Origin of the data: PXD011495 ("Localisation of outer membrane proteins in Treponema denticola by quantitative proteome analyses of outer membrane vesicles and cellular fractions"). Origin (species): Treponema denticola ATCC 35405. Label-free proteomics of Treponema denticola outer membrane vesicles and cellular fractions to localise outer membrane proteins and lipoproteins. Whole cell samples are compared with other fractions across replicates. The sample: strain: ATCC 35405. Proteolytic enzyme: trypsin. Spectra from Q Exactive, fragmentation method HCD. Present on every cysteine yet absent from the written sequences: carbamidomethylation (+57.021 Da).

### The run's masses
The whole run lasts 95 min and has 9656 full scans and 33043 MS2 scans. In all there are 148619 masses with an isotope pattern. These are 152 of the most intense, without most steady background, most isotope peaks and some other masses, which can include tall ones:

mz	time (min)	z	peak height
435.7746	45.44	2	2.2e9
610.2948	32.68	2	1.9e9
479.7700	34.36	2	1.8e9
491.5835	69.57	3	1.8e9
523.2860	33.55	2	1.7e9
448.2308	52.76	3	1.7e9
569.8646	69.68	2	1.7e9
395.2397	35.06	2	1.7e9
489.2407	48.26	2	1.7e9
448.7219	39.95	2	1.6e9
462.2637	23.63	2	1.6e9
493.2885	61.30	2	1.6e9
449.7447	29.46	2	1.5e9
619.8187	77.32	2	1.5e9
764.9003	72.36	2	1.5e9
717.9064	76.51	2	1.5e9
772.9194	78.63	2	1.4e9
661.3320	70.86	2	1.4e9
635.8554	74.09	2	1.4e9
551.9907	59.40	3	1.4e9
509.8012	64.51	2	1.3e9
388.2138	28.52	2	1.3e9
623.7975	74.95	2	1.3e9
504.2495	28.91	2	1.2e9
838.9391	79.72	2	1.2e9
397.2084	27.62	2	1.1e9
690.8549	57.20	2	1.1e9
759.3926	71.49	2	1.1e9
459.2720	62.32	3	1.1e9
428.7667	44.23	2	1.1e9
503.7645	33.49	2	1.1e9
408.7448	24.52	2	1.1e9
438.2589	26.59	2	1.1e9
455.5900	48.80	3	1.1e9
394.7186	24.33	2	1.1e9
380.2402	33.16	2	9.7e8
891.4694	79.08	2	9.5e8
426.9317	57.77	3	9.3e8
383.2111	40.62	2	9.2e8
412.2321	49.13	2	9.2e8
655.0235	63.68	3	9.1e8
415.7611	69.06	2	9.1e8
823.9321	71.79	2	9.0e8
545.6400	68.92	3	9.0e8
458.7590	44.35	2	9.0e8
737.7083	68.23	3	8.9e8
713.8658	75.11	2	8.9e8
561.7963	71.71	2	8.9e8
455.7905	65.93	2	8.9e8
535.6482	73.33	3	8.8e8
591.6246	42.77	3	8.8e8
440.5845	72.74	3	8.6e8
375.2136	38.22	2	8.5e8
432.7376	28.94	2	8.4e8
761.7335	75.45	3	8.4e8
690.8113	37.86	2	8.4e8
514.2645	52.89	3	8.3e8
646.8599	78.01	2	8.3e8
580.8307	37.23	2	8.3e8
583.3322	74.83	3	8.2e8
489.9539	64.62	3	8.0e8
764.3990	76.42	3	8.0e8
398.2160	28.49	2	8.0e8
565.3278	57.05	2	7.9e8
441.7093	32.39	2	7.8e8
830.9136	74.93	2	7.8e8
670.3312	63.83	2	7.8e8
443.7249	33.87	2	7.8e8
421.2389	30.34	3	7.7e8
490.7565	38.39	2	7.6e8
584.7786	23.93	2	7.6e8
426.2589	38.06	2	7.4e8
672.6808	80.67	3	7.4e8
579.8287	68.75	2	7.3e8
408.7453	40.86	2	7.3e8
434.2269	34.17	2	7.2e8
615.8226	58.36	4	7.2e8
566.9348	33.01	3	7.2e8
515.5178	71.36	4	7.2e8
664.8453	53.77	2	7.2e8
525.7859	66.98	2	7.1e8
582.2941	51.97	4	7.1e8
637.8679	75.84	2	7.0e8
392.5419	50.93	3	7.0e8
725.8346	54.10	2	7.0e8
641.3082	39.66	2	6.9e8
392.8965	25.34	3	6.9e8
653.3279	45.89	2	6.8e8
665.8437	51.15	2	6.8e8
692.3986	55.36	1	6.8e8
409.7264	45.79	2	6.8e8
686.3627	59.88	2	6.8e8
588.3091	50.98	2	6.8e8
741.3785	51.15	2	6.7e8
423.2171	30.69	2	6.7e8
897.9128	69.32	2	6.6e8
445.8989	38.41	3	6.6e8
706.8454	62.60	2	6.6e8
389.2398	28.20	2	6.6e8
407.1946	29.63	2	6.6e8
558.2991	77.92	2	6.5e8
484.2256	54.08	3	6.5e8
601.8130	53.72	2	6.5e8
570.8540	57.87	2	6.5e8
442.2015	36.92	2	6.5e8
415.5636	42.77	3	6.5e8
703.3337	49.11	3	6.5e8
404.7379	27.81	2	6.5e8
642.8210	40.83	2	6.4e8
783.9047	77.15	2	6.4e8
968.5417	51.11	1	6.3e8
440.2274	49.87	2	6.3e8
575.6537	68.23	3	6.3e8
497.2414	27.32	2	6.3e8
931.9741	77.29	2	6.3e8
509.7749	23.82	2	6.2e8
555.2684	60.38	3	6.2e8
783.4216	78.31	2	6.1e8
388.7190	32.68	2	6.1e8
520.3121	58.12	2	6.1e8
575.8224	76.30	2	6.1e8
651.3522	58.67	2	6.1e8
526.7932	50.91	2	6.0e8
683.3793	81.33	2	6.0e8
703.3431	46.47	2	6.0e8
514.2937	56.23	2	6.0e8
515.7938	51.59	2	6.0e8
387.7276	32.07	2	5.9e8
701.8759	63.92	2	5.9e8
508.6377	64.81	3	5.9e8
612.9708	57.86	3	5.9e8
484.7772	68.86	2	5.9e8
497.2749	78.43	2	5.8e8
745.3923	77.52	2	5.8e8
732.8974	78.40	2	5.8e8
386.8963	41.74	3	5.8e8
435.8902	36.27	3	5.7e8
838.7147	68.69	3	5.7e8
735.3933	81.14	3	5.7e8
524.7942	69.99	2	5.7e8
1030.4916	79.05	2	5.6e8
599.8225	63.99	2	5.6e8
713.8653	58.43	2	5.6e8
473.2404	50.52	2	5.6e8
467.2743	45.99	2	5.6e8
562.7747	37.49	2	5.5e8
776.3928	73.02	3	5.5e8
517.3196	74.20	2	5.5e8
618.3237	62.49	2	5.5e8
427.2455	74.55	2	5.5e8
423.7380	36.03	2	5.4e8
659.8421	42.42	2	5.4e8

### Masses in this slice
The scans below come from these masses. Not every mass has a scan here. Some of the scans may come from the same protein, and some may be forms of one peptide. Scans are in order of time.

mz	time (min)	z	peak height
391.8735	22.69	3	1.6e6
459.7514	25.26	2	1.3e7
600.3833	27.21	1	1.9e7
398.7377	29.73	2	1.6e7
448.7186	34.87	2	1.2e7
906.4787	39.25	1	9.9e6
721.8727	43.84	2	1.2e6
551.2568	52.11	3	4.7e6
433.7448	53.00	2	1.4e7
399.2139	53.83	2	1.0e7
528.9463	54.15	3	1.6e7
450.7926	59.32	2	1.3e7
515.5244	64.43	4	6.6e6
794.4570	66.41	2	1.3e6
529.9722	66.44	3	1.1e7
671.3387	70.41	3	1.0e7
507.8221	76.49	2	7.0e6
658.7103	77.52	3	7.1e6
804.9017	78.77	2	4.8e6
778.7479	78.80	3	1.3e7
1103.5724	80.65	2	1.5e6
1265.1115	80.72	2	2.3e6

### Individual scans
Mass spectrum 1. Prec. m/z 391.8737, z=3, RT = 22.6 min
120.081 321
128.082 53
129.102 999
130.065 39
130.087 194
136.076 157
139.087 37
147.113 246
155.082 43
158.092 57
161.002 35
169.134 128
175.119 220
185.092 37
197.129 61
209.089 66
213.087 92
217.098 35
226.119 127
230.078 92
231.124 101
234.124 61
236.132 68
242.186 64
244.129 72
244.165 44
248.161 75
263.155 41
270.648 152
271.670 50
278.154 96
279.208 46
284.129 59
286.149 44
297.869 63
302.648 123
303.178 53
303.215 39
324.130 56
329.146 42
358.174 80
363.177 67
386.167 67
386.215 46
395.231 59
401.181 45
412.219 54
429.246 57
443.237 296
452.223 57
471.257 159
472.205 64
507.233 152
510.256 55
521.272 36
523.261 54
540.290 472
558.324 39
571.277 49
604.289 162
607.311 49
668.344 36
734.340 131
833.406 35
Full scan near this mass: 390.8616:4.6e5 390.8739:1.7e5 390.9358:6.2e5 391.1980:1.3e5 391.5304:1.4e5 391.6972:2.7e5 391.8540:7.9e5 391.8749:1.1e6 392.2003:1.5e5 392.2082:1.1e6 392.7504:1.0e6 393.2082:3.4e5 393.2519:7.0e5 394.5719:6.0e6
Annotated peaks:
158.092 y1-17
175.119 y1
217.098 y3-17^2+
236.132 b4^2+
242.186 b2
270.648 y5-64^2+
286.149 y2-17
302.648 y5^2+
303.178 y2
386.215 y3-64
401.181 y7-17^2+
443.237 y4-64
471.257 b4
507.233 y4
540.290 y5-64
604.289 y5
Proposed peptides:
#1 LKNDVPGM(ox)QR, 99%
From: Flagellar synthesis regulator FleN, putative (TDE_1397, Q73MV9)
Probably co-isolated: DKHADPDFTK, 3+, precursor 391.86. Ions: y1 147.113, b2 244.129, y2 248.161, y3 395.231, b4 452.223, y4 510.256, y5 607.311

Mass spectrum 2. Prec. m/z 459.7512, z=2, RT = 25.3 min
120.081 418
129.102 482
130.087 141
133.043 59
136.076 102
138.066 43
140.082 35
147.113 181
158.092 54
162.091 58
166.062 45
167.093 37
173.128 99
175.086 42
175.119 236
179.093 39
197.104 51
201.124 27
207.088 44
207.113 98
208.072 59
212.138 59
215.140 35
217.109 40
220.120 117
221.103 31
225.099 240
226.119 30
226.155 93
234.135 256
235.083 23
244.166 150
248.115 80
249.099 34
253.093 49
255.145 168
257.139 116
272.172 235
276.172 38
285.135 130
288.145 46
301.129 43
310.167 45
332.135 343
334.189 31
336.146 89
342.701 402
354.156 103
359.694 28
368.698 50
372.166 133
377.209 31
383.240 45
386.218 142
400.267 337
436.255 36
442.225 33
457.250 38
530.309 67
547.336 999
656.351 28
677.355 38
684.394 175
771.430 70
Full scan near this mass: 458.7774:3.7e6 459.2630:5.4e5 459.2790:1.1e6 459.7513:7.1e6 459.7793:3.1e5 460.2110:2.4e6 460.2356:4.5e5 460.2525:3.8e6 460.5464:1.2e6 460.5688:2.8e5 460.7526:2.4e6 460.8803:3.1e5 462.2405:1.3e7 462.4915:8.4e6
Annotated peaks:
120.081 imm(F)
158.092 y1-17
175.119 y1
197.104 int SH-28
207.088 int SH-18
207.113 a2
225.099 int SH
226.155 int KP
255.145 y2-17
257.139 int HF-28
272.172 y2
276.172 int FK
285.135 int HF
334.189 y5-17^2+
342.701 y5^2+
354.156 b3-18
372.166 b3
377.209 y6-18^2+
383.240 y3-17
386.218 y6^2+
400.267 y3
530.309 y4-17
547.336 y4
684.394 y5
771.430 y6
Proposed peptides:
#1 FSHFKPR, 99%
From: Flagellar synthesis regulator FleN, putative (TDE_1397, Q73MV9)

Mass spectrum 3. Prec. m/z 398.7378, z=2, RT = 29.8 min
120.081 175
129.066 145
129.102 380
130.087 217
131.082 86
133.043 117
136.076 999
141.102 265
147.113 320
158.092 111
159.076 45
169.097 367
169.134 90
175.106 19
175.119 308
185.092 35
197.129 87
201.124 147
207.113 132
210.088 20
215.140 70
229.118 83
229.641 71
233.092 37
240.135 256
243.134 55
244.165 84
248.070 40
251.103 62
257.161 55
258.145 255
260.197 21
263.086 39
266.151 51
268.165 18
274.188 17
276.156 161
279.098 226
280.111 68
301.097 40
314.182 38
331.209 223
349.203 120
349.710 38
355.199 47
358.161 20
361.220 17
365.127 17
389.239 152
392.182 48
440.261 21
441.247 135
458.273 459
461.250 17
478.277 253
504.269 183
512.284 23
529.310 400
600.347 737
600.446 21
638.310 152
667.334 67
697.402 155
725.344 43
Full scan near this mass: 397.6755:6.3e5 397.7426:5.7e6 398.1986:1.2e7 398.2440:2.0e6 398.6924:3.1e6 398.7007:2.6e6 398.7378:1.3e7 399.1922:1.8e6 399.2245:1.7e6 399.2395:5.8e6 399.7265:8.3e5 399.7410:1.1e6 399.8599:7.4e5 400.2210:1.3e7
Annotated peaks:
158.092 y1-17
169.134 a2
175.119 y1
197.129 b2
229.641 y4^2+
240.135 int PAA
257.161 y2-17
268.165 b3
274.188 y2
349.203 y7^2+
355.199 int APSV
361.220 y3
440.261 y4-18
441.247 y4-17
458.273 y4
512.284 y5-17
529.310 y5
600.347 y6
697.402 y7
Proposed peptides:
#1 VPAAPSVR, 99%
From: Redox-sensing transcriptional repressor Rex (rex, Q73LF2)

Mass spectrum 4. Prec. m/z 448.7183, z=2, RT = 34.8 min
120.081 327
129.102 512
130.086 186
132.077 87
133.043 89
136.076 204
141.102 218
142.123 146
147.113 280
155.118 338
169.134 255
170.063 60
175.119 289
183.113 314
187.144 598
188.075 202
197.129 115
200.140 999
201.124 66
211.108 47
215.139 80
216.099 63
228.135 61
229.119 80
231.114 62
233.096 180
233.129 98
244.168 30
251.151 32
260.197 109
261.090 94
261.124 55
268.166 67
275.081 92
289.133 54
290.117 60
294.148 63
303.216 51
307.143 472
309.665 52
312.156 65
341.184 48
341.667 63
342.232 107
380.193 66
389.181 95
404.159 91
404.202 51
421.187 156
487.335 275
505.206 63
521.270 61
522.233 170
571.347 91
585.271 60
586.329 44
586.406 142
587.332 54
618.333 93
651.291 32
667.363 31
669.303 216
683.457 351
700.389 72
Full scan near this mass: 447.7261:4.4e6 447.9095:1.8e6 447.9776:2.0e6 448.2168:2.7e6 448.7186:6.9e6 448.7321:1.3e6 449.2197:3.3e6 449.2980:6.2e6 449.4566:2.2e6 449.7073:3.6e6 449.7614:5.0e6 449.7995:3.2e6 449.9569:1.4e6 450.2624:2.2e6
Annotated peaks:
120.081 imm(F)
129.102 y1-18
130.086 y1-17
133.043 imm(C(cam))
147.113 y1
200.140 a2
211.108 b2-17
228.135 b2
289.133 y2-18
290.117 y2-17
307.143 y2
404.159 y3-17
421.187 y3
505.206 y4-17
522.233 y4
651.291 y5-18
669.303 y5
Proposed peptides:
#1 NIFTNCK, 99%
From: GerMN domain-containing protein (TDE_1713, Q73LZ9)

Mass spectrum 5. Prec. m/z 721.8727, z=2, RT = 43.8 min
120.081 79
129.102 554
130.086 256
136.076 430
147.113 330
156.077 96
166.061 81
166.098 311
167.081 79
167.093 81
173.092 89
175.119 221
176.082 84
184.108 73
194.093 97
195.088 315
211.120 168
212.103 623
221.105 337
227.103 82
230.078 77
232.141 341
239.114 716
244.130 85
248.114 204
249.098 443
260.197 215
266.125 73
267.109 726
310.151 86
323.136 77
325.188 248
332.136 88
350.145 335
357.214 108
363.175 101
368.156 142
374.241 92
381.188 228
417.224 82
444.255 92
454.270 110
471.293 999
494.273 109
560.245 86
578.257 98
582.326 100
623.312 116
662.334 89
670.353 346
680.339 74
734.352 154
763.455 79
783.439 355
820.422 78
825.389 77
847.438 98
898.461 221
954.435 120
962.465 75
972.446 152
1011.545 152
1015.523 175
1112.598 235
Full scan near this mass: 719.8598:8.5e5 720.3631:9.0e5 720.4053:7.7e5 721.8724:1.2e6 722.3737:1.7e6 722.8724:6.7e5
Annotated peaks:
129.102 y1-18
130.086 y1-17
136.076 imm(Y)
147.113 y1
211.120 a2
221.105 b2-18
239.114 b2
244.130 int TAA
260.197 y2
310.151 b3
325.188 int PNI
357.214 y3-17
363.175 b4-18
374.241 y3
381.188 b4
454.270 y4-17
471.293 y4
494.273 b5
582.326 y5-18
623.312 b6
680.339 b7
820.422 y7
825.389 b8-18
954.435 b9-18
972.446 b9
Proposed peptides:
#1 HTAAIEGYEPNIK, 90%
From: Methyltransferase type 11 domain-containing protein (TDE_0493, Q73QF0)

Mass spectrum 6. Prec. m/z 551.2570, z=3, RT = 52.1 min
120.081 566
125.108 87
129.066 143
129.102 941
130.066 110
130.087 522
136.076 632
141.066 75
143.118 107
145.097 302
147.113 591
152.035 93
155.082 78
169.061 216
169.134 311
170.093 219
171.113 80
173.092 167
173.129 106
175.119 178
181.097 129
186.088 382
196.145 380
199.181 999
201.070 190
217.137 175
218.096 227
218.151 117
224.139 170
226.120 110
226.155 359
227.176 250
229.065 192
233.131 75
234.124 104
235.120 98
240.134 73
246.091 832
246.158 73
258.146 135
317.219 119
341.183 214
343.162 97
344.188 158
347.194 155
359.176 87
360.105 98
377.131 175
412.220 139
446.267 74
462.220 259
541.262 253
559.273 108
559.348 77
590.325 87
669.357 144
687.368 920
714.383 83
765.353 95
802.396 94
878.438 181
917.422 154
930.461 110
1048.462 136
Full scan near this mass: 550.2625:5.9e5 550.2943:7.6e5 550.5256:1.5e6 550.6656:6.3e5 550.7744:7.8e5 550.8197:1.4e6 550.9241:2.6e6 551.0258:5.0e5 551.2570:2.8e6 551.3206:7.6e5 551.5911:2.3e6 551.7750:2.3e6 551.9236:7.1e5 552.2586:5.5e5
Annotated peaks:
129.102 y1-18
130.087 y1-17
147.113 y1
199.181 a2
227.176 b2
258.146 y2-18
341.183 int DPK
344.188 y6^2+
347.194 y3
359.176 int IMN
377.131 int MNM
412.220 int PKDA
462.220 y4
541.262 int PKDAE
669.357 y6-18
687.368 y6
802.396 y7
917.422 y8
1048.462 y9
Proposed peptides:
#1 IIMNMMDDPKDAEK selected as M+1, 98%
From: Flagellar synthesis regulator FleN, putative (TDE_1397, Q73MV9)

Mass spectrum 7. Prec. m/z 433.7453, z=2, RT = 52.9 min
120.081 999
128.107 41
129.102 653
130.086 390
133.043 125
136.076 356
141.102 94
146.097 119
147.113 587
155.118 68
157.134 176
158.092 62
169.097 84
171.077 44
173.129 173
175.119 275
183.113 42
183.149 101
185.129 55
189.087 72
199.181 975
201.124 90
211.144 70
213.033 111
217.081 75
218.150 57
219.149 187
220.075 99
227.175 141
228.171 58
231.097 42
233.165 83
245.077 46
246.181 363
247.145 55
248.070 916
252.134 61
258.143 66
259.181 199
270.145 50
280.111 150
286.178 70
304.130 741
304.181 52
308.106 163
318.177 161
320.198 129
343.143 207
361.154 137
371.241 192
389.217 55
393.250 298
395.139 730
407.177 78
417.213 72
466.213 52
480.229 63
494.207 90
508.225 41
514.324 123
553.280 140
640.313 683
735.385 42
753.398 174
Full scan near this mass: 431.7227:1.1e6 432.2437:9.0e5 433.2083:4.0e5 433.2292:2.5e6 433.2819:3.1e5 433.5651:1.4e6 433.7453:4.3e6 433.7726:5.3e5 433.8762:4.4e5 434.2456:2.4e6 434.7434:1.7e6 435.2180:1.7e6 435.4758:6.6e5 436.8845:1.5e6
Annotated peaks:
120.081 imm(F)
129.102 y1-18
130.086 y1-17
133.043 imm(C(cam))
147.113 y1
199.181 a2
227.175 b2
228.171 y2-18
246.181 y2
343.143 int LSC-18
361.154 int LSC
393.250 y3
395.139 int SCF
407.177 int CFV
494.207 int SCFV
508.225 int LSCF
553.280 y4
640.313 y5
735.385 y6-18
753.398 y6
Proposed peptides:
#1 LLSCFVK, 98%
From: GerMN domain-containing protein (TDE_1713, Q73LZ9)

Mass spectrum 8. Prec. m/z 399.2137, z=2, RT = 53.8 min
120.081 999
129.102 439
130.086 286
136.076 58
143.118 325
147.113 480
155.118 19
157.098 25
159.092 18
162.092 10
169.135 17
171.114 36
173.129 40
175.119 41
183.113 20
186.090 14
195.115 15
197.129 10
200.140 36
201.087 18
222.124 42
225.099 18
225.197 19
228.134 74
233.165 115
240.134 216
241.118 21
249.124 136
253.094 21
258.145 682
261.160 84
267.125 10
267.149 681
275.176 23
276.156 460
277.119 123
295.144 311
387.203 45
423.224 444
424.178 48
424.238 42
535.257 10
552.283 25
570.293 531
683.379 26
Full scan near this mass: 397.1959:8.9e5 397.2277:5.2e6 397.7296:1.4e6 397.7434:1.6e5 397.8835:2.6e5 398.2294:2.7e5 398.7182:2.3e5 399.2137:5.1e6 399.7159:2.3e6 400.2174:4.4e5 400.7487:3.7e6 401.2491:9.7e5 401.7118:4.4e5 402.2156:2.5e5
Annotated peaks:
120.081 imm(F)
129.102 y1-18
130.086 y1-17
143.118 int GI-28
147.113 y1
171.114 int GI
200.140 a3
228.134 b3
233.165 int IF-28
249.124 int FE-28
258.145 y2-18
261.160 int IF
267.149 int FF-28
276.156 y2
277.119 int FE
295.144 int FF
423.224 y3
552.283 y4-18
570.293 y4
683.379 y5
Proposed peptides:
#1 GGIFFEK, 90%
From: Flagellar synthesis regulator FleN, putative (TDE_1397, Q73MV9)

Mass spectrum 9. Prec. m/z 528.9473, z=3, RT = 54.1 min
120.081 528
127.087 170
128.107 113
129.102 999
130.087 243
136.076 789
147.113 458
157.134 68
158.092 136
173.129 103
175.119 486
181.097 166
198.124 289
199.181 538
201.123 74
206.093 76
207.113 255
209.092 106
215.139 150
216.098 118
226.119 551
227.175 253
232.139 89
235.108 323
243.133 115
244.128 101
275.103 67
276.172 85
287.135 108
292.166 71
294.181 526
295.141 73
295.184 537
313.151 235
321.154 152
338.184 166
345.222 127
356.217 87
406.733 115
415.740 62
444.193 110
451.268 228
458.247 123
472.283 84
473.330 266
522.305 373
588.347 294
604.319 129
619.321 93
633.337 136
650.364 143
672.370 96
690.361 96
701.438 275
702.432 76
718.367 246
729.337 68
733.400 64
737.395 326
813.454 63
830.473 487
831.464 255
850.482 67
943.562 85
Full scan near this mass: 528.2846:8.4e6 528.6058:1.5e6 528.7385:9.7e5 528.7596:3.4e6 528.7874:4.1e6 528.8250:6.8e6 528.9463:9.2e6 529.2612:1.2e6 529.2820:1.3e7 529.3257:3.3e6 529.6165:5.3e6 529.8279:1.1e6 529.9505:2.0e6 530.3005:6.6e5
Annotated peaks:
136.076 imm(Y)
158.092 y1-17
175.119 y1
287.135 int SQA
292.166 b2
295.141 int PQS-18
313.151 int PQS
321.154 y2-17
338.184 y2
444.193 int PQSM
451.268 y3
522.305 y4
633.337 y5-17
650.364 y5
737.395 y6
850.482 y7
Proposed peptides:
#1 YKPQSMISQAIYR, 99%
From: Flagellar synthesis regulator FleN, putative (TDE_1397, Q73MV9)

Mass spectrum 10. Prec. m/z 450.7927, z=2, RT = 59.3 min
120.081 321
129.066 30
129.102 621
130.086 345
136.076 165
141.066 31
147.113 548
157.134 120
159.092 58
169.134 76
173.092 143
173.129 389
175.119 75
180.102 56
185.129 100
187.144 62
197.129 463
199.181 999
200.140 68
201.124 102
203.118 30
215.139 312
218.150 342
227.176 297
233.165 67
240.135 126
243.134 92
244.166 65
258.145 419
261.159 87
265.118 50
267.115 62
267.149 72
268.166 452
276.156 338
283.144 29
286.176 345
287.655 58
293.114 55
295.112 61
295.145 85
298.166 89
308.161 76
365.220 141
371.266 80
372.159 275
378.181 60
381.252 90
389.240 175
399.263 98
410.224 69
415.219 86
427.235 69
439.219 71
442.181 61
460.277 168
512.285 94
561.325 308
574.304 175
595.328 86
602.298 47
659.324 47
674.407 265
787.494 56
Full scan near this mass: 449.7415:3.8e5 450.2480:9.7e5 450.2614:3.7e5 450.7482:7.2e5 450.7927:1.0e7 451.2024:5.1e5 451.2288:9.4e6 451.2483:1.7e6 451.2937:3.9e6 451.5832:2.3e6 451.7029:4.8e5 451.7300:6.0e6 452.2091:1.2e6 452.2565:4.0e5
Annotated peaks:
129.102 y1-18
130.086 y1-17
147.113 y1
199.181 a2
227.176 b2
258.145 y2-18
268.166 int ITA-18
276.156 y2
286.176 int ITA
389.240 y3
399.263 int LITA
415.219 int TAIE
460.277 y4
561.325 y5
674.407 y6
787.494 y7
Proposed peptides:
#1 LLITAIEK, 99%
From: Redox-sensing transcriptional repressor Rex (rex, Q73LF2)

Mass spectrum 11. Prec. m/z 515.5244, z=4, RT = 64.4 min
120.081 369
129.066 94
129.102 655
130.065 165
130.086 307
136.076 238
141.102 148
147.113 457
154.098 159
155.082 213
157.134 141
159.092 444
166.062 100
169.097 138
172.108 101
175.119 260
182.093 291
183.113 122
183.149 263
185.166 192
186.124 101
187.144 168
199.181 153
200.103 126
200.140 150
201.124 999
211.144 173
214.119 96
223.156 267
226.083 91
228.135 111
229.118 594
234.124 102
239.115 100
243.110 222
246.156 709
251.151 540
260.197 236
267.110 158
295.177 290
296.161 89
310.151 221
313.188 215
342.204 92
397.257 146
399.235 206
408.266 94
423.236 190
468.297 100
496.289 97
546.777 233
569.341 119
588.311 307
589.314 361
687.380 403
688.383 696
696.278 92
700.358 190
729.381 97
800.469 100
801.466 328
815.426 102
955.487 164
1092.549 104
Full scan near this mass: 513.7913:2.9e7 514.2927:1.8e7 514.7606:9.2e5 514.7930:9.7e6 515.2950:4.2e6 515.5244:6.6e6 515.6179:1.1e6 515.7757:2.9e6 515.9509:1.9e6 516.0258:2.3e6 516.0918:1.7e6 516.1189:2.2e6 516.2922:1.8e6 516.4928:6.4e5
Annotated peaks:
129.102 y1-18
130.086 y1-17
147.113 y1
159.092 imm(W)
172.108 a2
182.093 b2-18
200.103 b2
260.197 y2
295.177 b3-18
296.161 b3-17
310.151 int TAH
313.188 b3
397.257 y3
408.266 b4-18
423.236 int TAHI
468.297 y4
546.777 y9^2+
569.341 y5
955.487 y8
1092.549 y9
Proposed peptides:
#1 QALLNQWLHEQETAHIK, 99%
From: Methyltransferase type 11 domain-containing protein (TDE_0493, Q73QF0)

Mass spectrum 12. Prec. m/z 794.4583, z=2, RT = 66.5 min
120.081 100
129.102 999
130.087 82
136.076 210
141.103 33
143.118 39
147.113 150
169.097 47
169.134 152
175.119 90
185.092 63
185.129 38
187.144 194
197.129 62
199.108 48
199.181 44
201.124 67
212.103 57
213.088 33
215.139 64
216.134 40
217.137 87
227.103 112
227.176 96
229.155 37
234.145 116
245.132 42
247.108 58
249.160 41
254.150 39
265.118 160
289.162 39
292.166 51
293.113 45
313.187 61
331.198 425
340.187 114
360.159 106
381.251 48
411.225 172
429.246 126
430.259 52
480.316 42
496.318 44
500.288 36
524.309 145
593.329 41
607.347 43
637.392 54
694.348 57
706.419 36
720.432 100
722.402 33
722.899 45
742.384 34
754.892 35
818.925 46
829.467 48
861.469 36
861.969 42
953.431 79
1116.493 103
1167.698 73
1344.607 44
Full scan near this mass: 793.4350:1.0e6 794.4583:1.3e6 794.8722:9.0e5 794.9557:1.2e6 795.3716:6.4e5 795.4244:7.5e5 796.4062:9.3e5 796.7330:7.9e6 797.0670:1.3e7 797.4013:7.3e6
Annotated peaks:
129.102 y1-18
130.087 y1-17
136.076 imm(Y)
147.113 y1
216.134 y2-18
234.145 y2
265.118 a2
293.113 b2
313.187 y3-18
331.198 y3
340.187 int PEI
411.225 int PEIA
524.309 int PEIAI
637.392 int PEIAIL
742.384 b6-18
1167.698 y11
Proposed peptides:
#1 EYKPEIAILTVPSK, 90%
From: Redox-sensing transcriptional repressor Rex (rex, Q73LF2)
Probably co-isolated: IMDIYSGDIYENR, 2+, precursor 794.87. Ions: y1 175.119, b2 245.132, y2 289.162, b3 360.159, y5 694.348, y8 953.431, y9 1116.493, y11 1344.607

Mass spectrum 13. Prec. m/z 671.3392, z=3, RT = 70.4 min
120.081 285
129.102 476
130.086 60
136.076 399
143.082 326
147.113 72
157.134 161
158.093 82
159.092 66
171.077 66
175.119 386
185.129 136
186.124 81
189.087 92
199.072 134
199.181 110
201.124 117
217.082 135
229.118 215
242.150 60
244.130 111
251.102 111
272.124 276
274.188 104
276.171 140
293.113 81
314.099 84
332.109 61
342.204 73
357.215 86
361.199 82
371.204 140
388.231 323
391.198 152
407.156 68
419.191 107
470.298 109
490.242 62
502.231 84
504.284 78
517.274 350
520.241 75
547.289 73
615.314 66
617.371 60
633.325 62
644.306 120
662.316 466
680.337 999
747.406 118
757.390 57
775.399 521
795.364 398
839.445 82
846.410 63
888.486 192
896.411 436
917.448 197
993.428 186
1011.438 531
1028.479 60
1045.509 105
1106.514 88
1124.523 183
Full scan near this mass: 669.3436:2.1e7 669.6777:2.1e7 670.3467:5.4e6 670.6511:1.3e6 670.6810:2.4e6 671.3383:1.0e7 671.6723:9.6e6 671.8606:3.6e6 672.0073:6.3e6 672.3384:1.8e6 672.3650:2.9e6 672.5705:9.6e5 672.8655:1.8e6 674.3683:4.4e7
Annotated peaks:
120.081 imm(F)
136.076 imm(Y)
143.082 b2
158.093 y1-17
175.119 y1
189.087 int DT-28
199.072 int DT-18
201.124 int DI-28
217.082 int DT
229.118 int DI
244.130 a3
272.124 b3
274.188 y2
276.171 int FK
293.113 int YE
314.099 int DTD-18
332.109 int DTD
342.204 int DII
357.215 int KDI
371.204 y3-17
388.231 y3
391.198 a4
407.156 int YEN
419.191 b4
470.298 int KDII
504.284 int FKDI
517.274 y4
520.241 int EFKD
547.289 b5
644.306 b6-18
662.316 b6
680.337 y5
747.406 a7
757.390 b7-18
775.399 b7
795.364 y6
888.486 b8
896.411 y7
993.428 y8-18
1011.438 y8
1106.514 y9-18
1124.523 y9
Proposed peptides:
#1 AAEFKDIIIDTDYENVR, 99%
From: Flagellar synthesis regulator FleN, putative (TDE_1397, Q73MV9)

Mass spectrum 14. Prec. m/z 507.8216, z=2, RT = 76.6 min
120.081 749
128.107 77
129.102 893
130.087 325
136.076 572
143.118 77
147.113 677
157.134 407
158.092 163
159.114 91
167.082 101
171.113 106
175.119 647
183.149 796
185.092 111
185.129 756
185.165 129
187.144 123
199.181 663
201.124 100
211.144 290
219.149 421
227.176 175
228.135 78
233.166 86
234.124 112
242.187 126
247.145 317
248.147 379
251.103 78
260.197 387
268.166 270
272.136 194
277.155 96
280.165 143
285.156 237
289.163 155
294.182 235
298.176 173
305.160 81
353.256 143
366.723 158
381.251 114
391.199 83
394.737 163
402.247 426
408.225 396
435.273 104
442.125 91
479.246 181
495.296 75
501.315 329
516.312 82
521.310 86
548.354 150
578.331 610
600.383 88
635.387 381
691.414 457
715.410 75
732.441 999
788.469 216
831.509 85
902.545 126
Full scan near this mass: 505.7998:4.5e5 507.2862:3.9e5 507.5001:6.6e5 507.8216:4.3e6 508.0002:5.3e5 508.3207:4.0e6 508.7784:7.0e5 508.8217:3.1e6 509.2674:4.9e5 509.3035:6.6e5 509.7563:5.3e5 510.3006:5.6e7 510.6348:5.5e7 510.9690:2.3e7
Annotated peaks:
120.081 imm(F)
129.102 y1-18
130.087 y1-17
147.113 y1
199.181 a2
227.176 b2
268.166 int PLG
277.155 y2-17
285.156 int GIN
294.182 y2
391.199 y3-17
394.737 y7^2+
408.225 y3
495.296 int PLGIN
521.310 y4
578.331 y5
691.414 y6
788.469 y7
Proposed peptides:
#1 LLPLGINFK, 99%
From: Methyltransferase type 11 domain-containing protein (TDE_0493, Q73QF0)
Probably co-isolated: IAVPSIIFR, 2+, precursor 508.32. Ions: y1 175.119, b2 185.129, b4 381.251, y3 435.273, y4 548.354, y5 635.387, y6 732.441, y7 831.509, y8 902.545

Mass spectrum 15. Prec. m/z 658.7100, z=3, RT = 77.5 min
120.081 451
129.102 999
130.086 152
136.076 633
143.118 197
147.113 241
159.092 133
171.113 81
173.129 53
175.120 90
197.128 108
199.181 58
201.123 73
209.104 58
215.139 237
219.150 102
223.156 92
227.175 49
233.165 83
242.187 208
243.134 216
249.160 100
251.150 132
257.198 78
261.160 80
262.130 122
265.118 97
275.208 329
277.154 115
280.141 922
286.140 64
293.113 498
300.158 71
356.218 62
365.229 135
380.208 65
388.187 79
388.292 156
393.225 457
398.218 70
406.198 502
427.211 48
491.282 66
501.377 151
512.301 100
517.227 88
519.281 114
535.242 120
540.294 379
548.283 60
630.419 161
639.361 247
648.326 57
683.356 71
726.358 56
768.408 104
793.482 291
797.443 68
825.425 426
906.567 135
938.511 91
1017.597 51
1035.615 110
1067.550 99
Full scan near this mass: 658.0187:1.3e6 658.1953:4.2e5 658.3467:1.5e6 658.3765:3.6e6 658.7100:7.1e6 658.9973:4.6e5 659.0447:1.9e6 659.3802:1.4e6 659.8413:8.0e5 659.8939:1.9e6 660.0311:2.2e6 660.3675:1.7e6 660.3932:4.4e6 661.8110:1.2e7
Annotated peaks:
120.081 imm(F)
129.102 y1-18
130.086 y1-17
136.076 imm(Y)
143.118 int GI-28
147.113 y1
171.113 int GI
199.181 int LL-28
209.104 int AH
215.139 int IE-28
223.156 int HI-28
227.175 int LL
233.165 int IF-28
242.187 int LK
243.134 int IE
249.160 int IY-28
251.150 int HI
257.198 y2-18
261.160 int IF
262.130 b3-18
265.118 int YE-28
275.208 y2
277.154 int IY
280.141 b3
286.140 int VEG
293.113 int YE
300.158 int EGI
356.218 int IEI
365.229 a4
388.187 int EIY-18
388.292 y3
393.225 b4
398.218 int HIF
406.198 int EIY
501.377 y4
512.301 a5
519.281 int IEIY
535.242 int EIYE
540.294 b5
630.419 y5
639.361 b6
768.408 b7
793.482 y6
825.425 b8
906.567 y7
938.511 b9
1017.597 y8-18
1035.615 y8
1067.550 b10
Proposed peptides:
#1 AAHIFVEGIEIYELLKK selected as M+1, 99%
From: GerMN domain-containing protein (TDE_1713, Q73LZ9)

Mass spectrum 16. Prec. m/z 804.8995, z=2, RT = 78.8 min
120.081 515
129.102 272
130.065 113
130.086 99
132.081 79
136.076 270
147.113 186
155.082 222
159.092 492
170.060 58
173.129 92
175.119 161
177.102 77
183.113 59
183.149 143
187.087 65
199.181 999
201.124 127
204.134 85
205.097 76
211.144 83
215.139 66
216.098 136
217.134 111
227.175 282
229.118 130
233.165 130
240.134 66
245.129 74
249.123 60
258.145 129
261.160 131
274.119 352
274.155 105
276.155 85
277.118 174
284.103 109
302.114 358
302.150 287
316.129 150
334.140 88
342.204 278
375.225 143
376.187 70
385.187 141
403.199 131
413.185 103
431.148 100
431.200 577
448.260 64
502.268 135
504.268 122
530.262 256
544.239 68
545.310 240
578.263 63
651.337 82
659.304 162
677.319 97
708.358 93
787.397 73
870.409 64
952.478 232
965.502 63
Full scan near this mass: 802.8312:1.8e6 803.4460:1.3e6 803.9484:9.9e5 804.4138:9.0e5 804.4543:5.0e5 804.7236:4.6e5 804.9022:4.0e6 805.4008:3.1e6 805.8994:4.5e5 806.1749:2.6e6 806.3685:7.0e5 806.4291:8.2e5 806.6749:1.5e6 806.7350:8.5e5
Annotated peaks:
120.081 imm(F)
129.102 y1-18
130.086 y1-17
147.113 y1
159.092 imm(W)
199.181 a2
227.175 b2
258.145 y2-18
276.155 y2
302.150 int FPG
316.129 int GFE-18
334.140 int GFE
342.204 b3
375.225 y3
376.187 int FEV
504.268 y4
530.262 int PGFEV
544.239 int IDWE
651.337 y5
659.304 int PGFEVE
708.358 y6
787.397 y7-18
952.478 y8
Proposed peptides:
#1 IIDWEFPGFEVEK, 99%
From: Methyltransferase type 11 domain-containing protein (TDE_0493, Q73QF0)

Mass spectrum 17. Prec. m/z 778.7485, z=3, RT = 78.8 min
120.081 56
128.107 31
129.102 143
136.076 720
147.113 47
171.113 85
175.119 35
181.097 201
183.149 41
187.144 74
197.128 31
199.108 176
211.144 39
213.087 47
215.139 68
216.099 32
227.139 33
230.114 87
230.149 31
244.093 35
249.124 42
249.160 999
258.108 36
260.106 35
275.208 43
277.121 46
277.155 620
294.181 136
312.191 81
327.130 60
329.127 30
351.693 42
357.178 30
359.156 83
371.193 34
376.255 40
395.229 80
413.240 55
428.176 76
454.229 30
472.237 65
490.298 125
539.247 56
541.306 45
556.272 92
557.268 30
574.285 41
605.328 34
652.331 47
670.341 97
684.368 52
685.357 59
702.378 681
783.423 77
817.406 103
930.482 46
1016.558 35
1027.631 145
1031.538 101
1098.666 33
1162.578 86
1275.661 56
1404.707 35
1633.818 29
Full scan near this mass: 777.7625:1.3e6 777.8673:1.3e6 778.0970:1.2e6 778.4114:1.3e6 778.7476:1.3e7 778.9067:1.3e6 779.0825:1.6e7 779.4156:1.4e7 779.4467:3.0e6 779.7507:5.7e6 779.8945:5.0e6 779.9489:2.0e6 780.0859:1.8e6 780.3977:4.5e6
Annotated peaks:
129.102 y1-18
136.076 imm(Y)
147.113 y1
171.113 int PT-28
181.097 int PT-18
183.149 int IP-28
187.144 int TI-28
197.128 int TI-18
199.108 int PT
211.144 int IP
213.087 int DP
215.139 int TI
216.099 int NT
230.114 int TQ
230.149 int TK
249.160 a2
258.108 int QE
275.208 y2
277.155 b2
294.181 int IPT-18
312.191 int IPT
327.130 int PDN
351.693 y6^2+
359.156 int TQE
371.193 int QEL
376.255 y3
413.240 int PTIT
428.176 int PDNT
472.237 int ITQE
490.298 y4
556.272 int PDNTK
605.328 y5
670.341 int PTITQE
684.368 y6-18
685.357 y6-17
702.378 y6
817.406 y7
930.482 y8
1031.538 y9
1162.578 y10
1275.661 y11
1404.707 y12
1633.818 y14
Proposed peptides:
#1 LYIPTITQELMTLDPDNTKK, 99%
From: Flagellar synthesis regulator FleN, putative (TDE_1397, Q73MV9)

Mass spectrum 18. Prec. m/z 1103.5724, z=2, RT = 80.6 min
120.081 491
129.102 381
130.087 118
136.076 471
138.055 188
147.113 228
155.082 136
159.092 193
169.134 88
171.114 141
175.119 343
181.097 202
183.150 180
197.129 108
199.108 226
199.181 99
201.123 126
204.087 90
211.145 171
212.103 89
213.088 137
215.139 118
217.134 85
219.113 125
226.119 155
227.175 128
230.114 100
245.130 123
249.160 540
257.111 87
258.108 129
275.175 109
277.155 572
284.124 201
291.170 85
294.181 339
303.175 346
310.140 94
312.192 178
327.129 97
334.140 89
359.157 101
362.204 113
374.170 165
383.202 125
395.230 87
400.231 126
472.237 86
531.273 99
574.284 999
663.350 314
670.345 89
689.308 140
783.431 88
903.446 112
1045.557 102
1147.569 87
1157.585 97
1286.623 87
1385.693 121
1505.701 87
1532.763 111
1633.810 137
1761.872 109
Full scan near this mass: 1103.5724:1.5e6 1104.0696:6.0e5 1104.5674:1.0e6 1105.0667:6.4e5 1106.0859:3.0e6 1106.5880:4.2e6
Relative to scan 17, this peptide measures about 128.09 Da lighter. Recurring here: scan 17's b2 and y1. Shifted by that mass: that scan's y4 to 362.204 (y3 here), y6 to 574.284 (y5 here), y7 to 689.308 (y6 here), y9 to 903.446 (y8 here), y11 to 1147.569 (y10 here).
Annotated peaks:
129.102 y1-18
130.087 y1-17
136.076 imm(Y)
147.113 y1
249.160 a2
277.155 b2
294.181 int IPT-18
312.192 int IPT
327.129 int PDN
359.157 int TQE
362.204 y3
574.284 y5
670.345 int PTITQE
689.308 y6
903.446 y8
1147.569 y10
Proposed peptides:
#1 LYIPTITQELMTLDPDNTK, 90%
From: Flagellar synthesis regulator FleN, putative (TDE_1397, Q73MV9)

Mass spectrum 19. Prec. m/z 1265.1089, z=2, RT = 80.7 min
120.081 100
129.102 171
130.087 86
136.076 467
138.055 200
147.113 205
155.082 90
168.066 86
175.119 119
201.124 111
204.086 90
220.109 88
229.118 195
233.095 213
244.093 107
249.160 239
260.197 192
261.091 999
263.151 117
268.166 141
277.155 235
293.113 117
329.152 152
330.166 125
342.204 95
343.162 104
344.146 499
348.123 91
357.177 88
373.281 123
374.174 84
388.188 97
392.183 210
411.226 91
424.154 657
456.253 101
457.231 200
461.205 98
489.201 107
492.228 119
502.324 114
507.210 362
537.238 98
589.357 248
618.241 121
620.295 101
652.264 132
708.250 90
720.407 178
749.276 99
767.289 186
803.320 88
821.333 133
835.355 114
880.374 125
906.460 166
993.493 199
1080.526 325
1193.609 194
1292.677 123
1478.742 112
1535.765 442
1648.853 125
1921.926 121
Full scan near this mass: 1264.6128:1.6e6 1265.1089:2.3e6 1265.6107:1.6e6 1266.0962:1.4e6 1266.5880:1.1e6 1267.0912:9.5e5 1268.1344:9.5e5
Annotated peaks:
129.102 y1-18
130.087 y1-17
136.076 imm(Y)
147.113 y1
201.124 int LS
229.118 int LD
233.095 a2
244.093 int GGE
249.160 int YL-28
260.197 y2
261.091 b2
277.155 int YL
293.113 int EY
330.166 int SEI
342.204 int DLI
343.162 int GGEV
344.146 int LDD
348.123 int EMS
357.177 int IGGE
373.281 y3
392.183 int YLD
424.154 b3
457.231 int LDDL
461.205 int MSEI
502.324 y4
507.210 int YLDD
537.238 b4
589.357 y5
652.264 b5
749.276 b6-18
767.289 b6
880.374 b7
906.460 y8
993.493 y9
1080.526 y10
1193.609 y11
1292.677 y12
1478.742 y14
1535.765 y15
1648.853 y16
Proposed peptides:
#1 MEYLDDLIGGEVLSSGEMSEIIK selected as M+1, 99%
From: Flagellar synthesis regulator FleN, putative (TDE_1397, Q73MV9)

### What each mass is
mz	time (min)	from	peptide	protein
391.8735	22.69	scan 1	LKNDVPGM(ox)QR	Flagellar synthesis regulator FleN, putative (Q73MV9)
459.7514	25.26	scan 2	FSHFKPR	Flagellar synthesis regulator FleN, putative (Q73MV9)
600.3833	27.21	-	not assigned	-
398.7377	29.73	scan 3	VPAAPSVR	rex
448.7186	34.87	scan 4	NIFTNCK	GerMN domain-containing protein (Q73LZ9)
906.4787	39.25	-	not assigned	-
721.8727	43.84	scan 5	HTAAIEGYEPNIK	Methyltransferase type 11 domain-containing protein (Q73QF0)
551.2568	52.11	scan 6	IIMNMMDDPKDAEK selected as M+1	Flagellar synthesis regulator FleN, putative (Q73MV9)
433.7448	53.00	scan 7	LLSCFVK	GerMN domain-containing protein (Q73LZ9)
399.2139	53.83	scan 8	GGIFFEK	Flagellar synthesis regulator FleN, putative (Q73MV9)
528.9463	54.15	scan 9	YKPQSMISQAIYR	Flagellar synthesis regulator FleN, putative (Q73MV9)
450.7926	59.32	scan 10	LLITAIEK	rex
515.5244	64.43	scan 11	QALLNQWLHEQETAHIK	Methyltransferase type 11 domain-containing protein (Q73QF0)
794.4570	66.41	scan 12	EYKPEIAILTVPSK	rex
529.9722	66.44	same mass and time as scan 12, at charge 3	EYKPEIAILTVPSK	rex
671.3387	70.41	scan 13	AAEFKDIIIDTDYENVR	Flagellar synthesis regulator FleN, putative (Q73MV9)
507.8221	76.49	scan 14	LLPLGINFK	Methyltransferase type 11 domain-containing protein (Q73QF0)
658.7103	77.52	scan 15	AAHIFVEGIEIYELLKK selected as M+1	GerMN domain-containing protein (Q73LZ9)
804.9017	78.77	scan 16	IIDWEFPGFEVEK	Methyltransferase type 11 domain-containing protein (Q73QF0)
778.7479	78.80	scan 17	LYIPTITQELMTLDPDNTKK	Flagellar synthesis regulator FleN, putative (Q73MV9)
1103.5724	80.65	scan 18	LYIPTITQELMTLDPDNTK	Flagellar synthesis regulator FleN, putative (Q73MV9)
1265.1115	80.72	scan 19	MEYLDDLIGGEVLSSGEMSEIIK selected as M+1	Flagellar synthesis regulator FleN, putative (Q73MV9)

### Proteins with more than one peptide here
- Scans 1, 2, 6, 8, 9, 13, 17, 18 and 19: 9 peptides of Flagellar synthesis regulator FleN, putative (TDE_1397, Q73MV9). These scans cover residues 73-89, 181-217, 222-242, 283-295 and 336-358 of its 388 residues.
- Scans 3, 10 and 12: 3 peptides of Redox-sensing transcriptional repressor Rex (rex, Q73LF2). These scans cover residues 6-13, 70-77 and 144-157 of its 210 residues.
- Scans 4, 7 and 15: 3 peptides of GerMN domain-containing protein (TDE_1713, Q73LZ9). These scans cover residues 88-94, 126-132 and 136-152 of its 152 residues.
- Scans 5, 11, 14 and 16: 4 peptides of Methyltransferase type 11 domain-containing protein (TDE_0493, Q73QF0). These scans cover residues 4-20, 75-87, 93-101 and 209-221 of its 253 residues.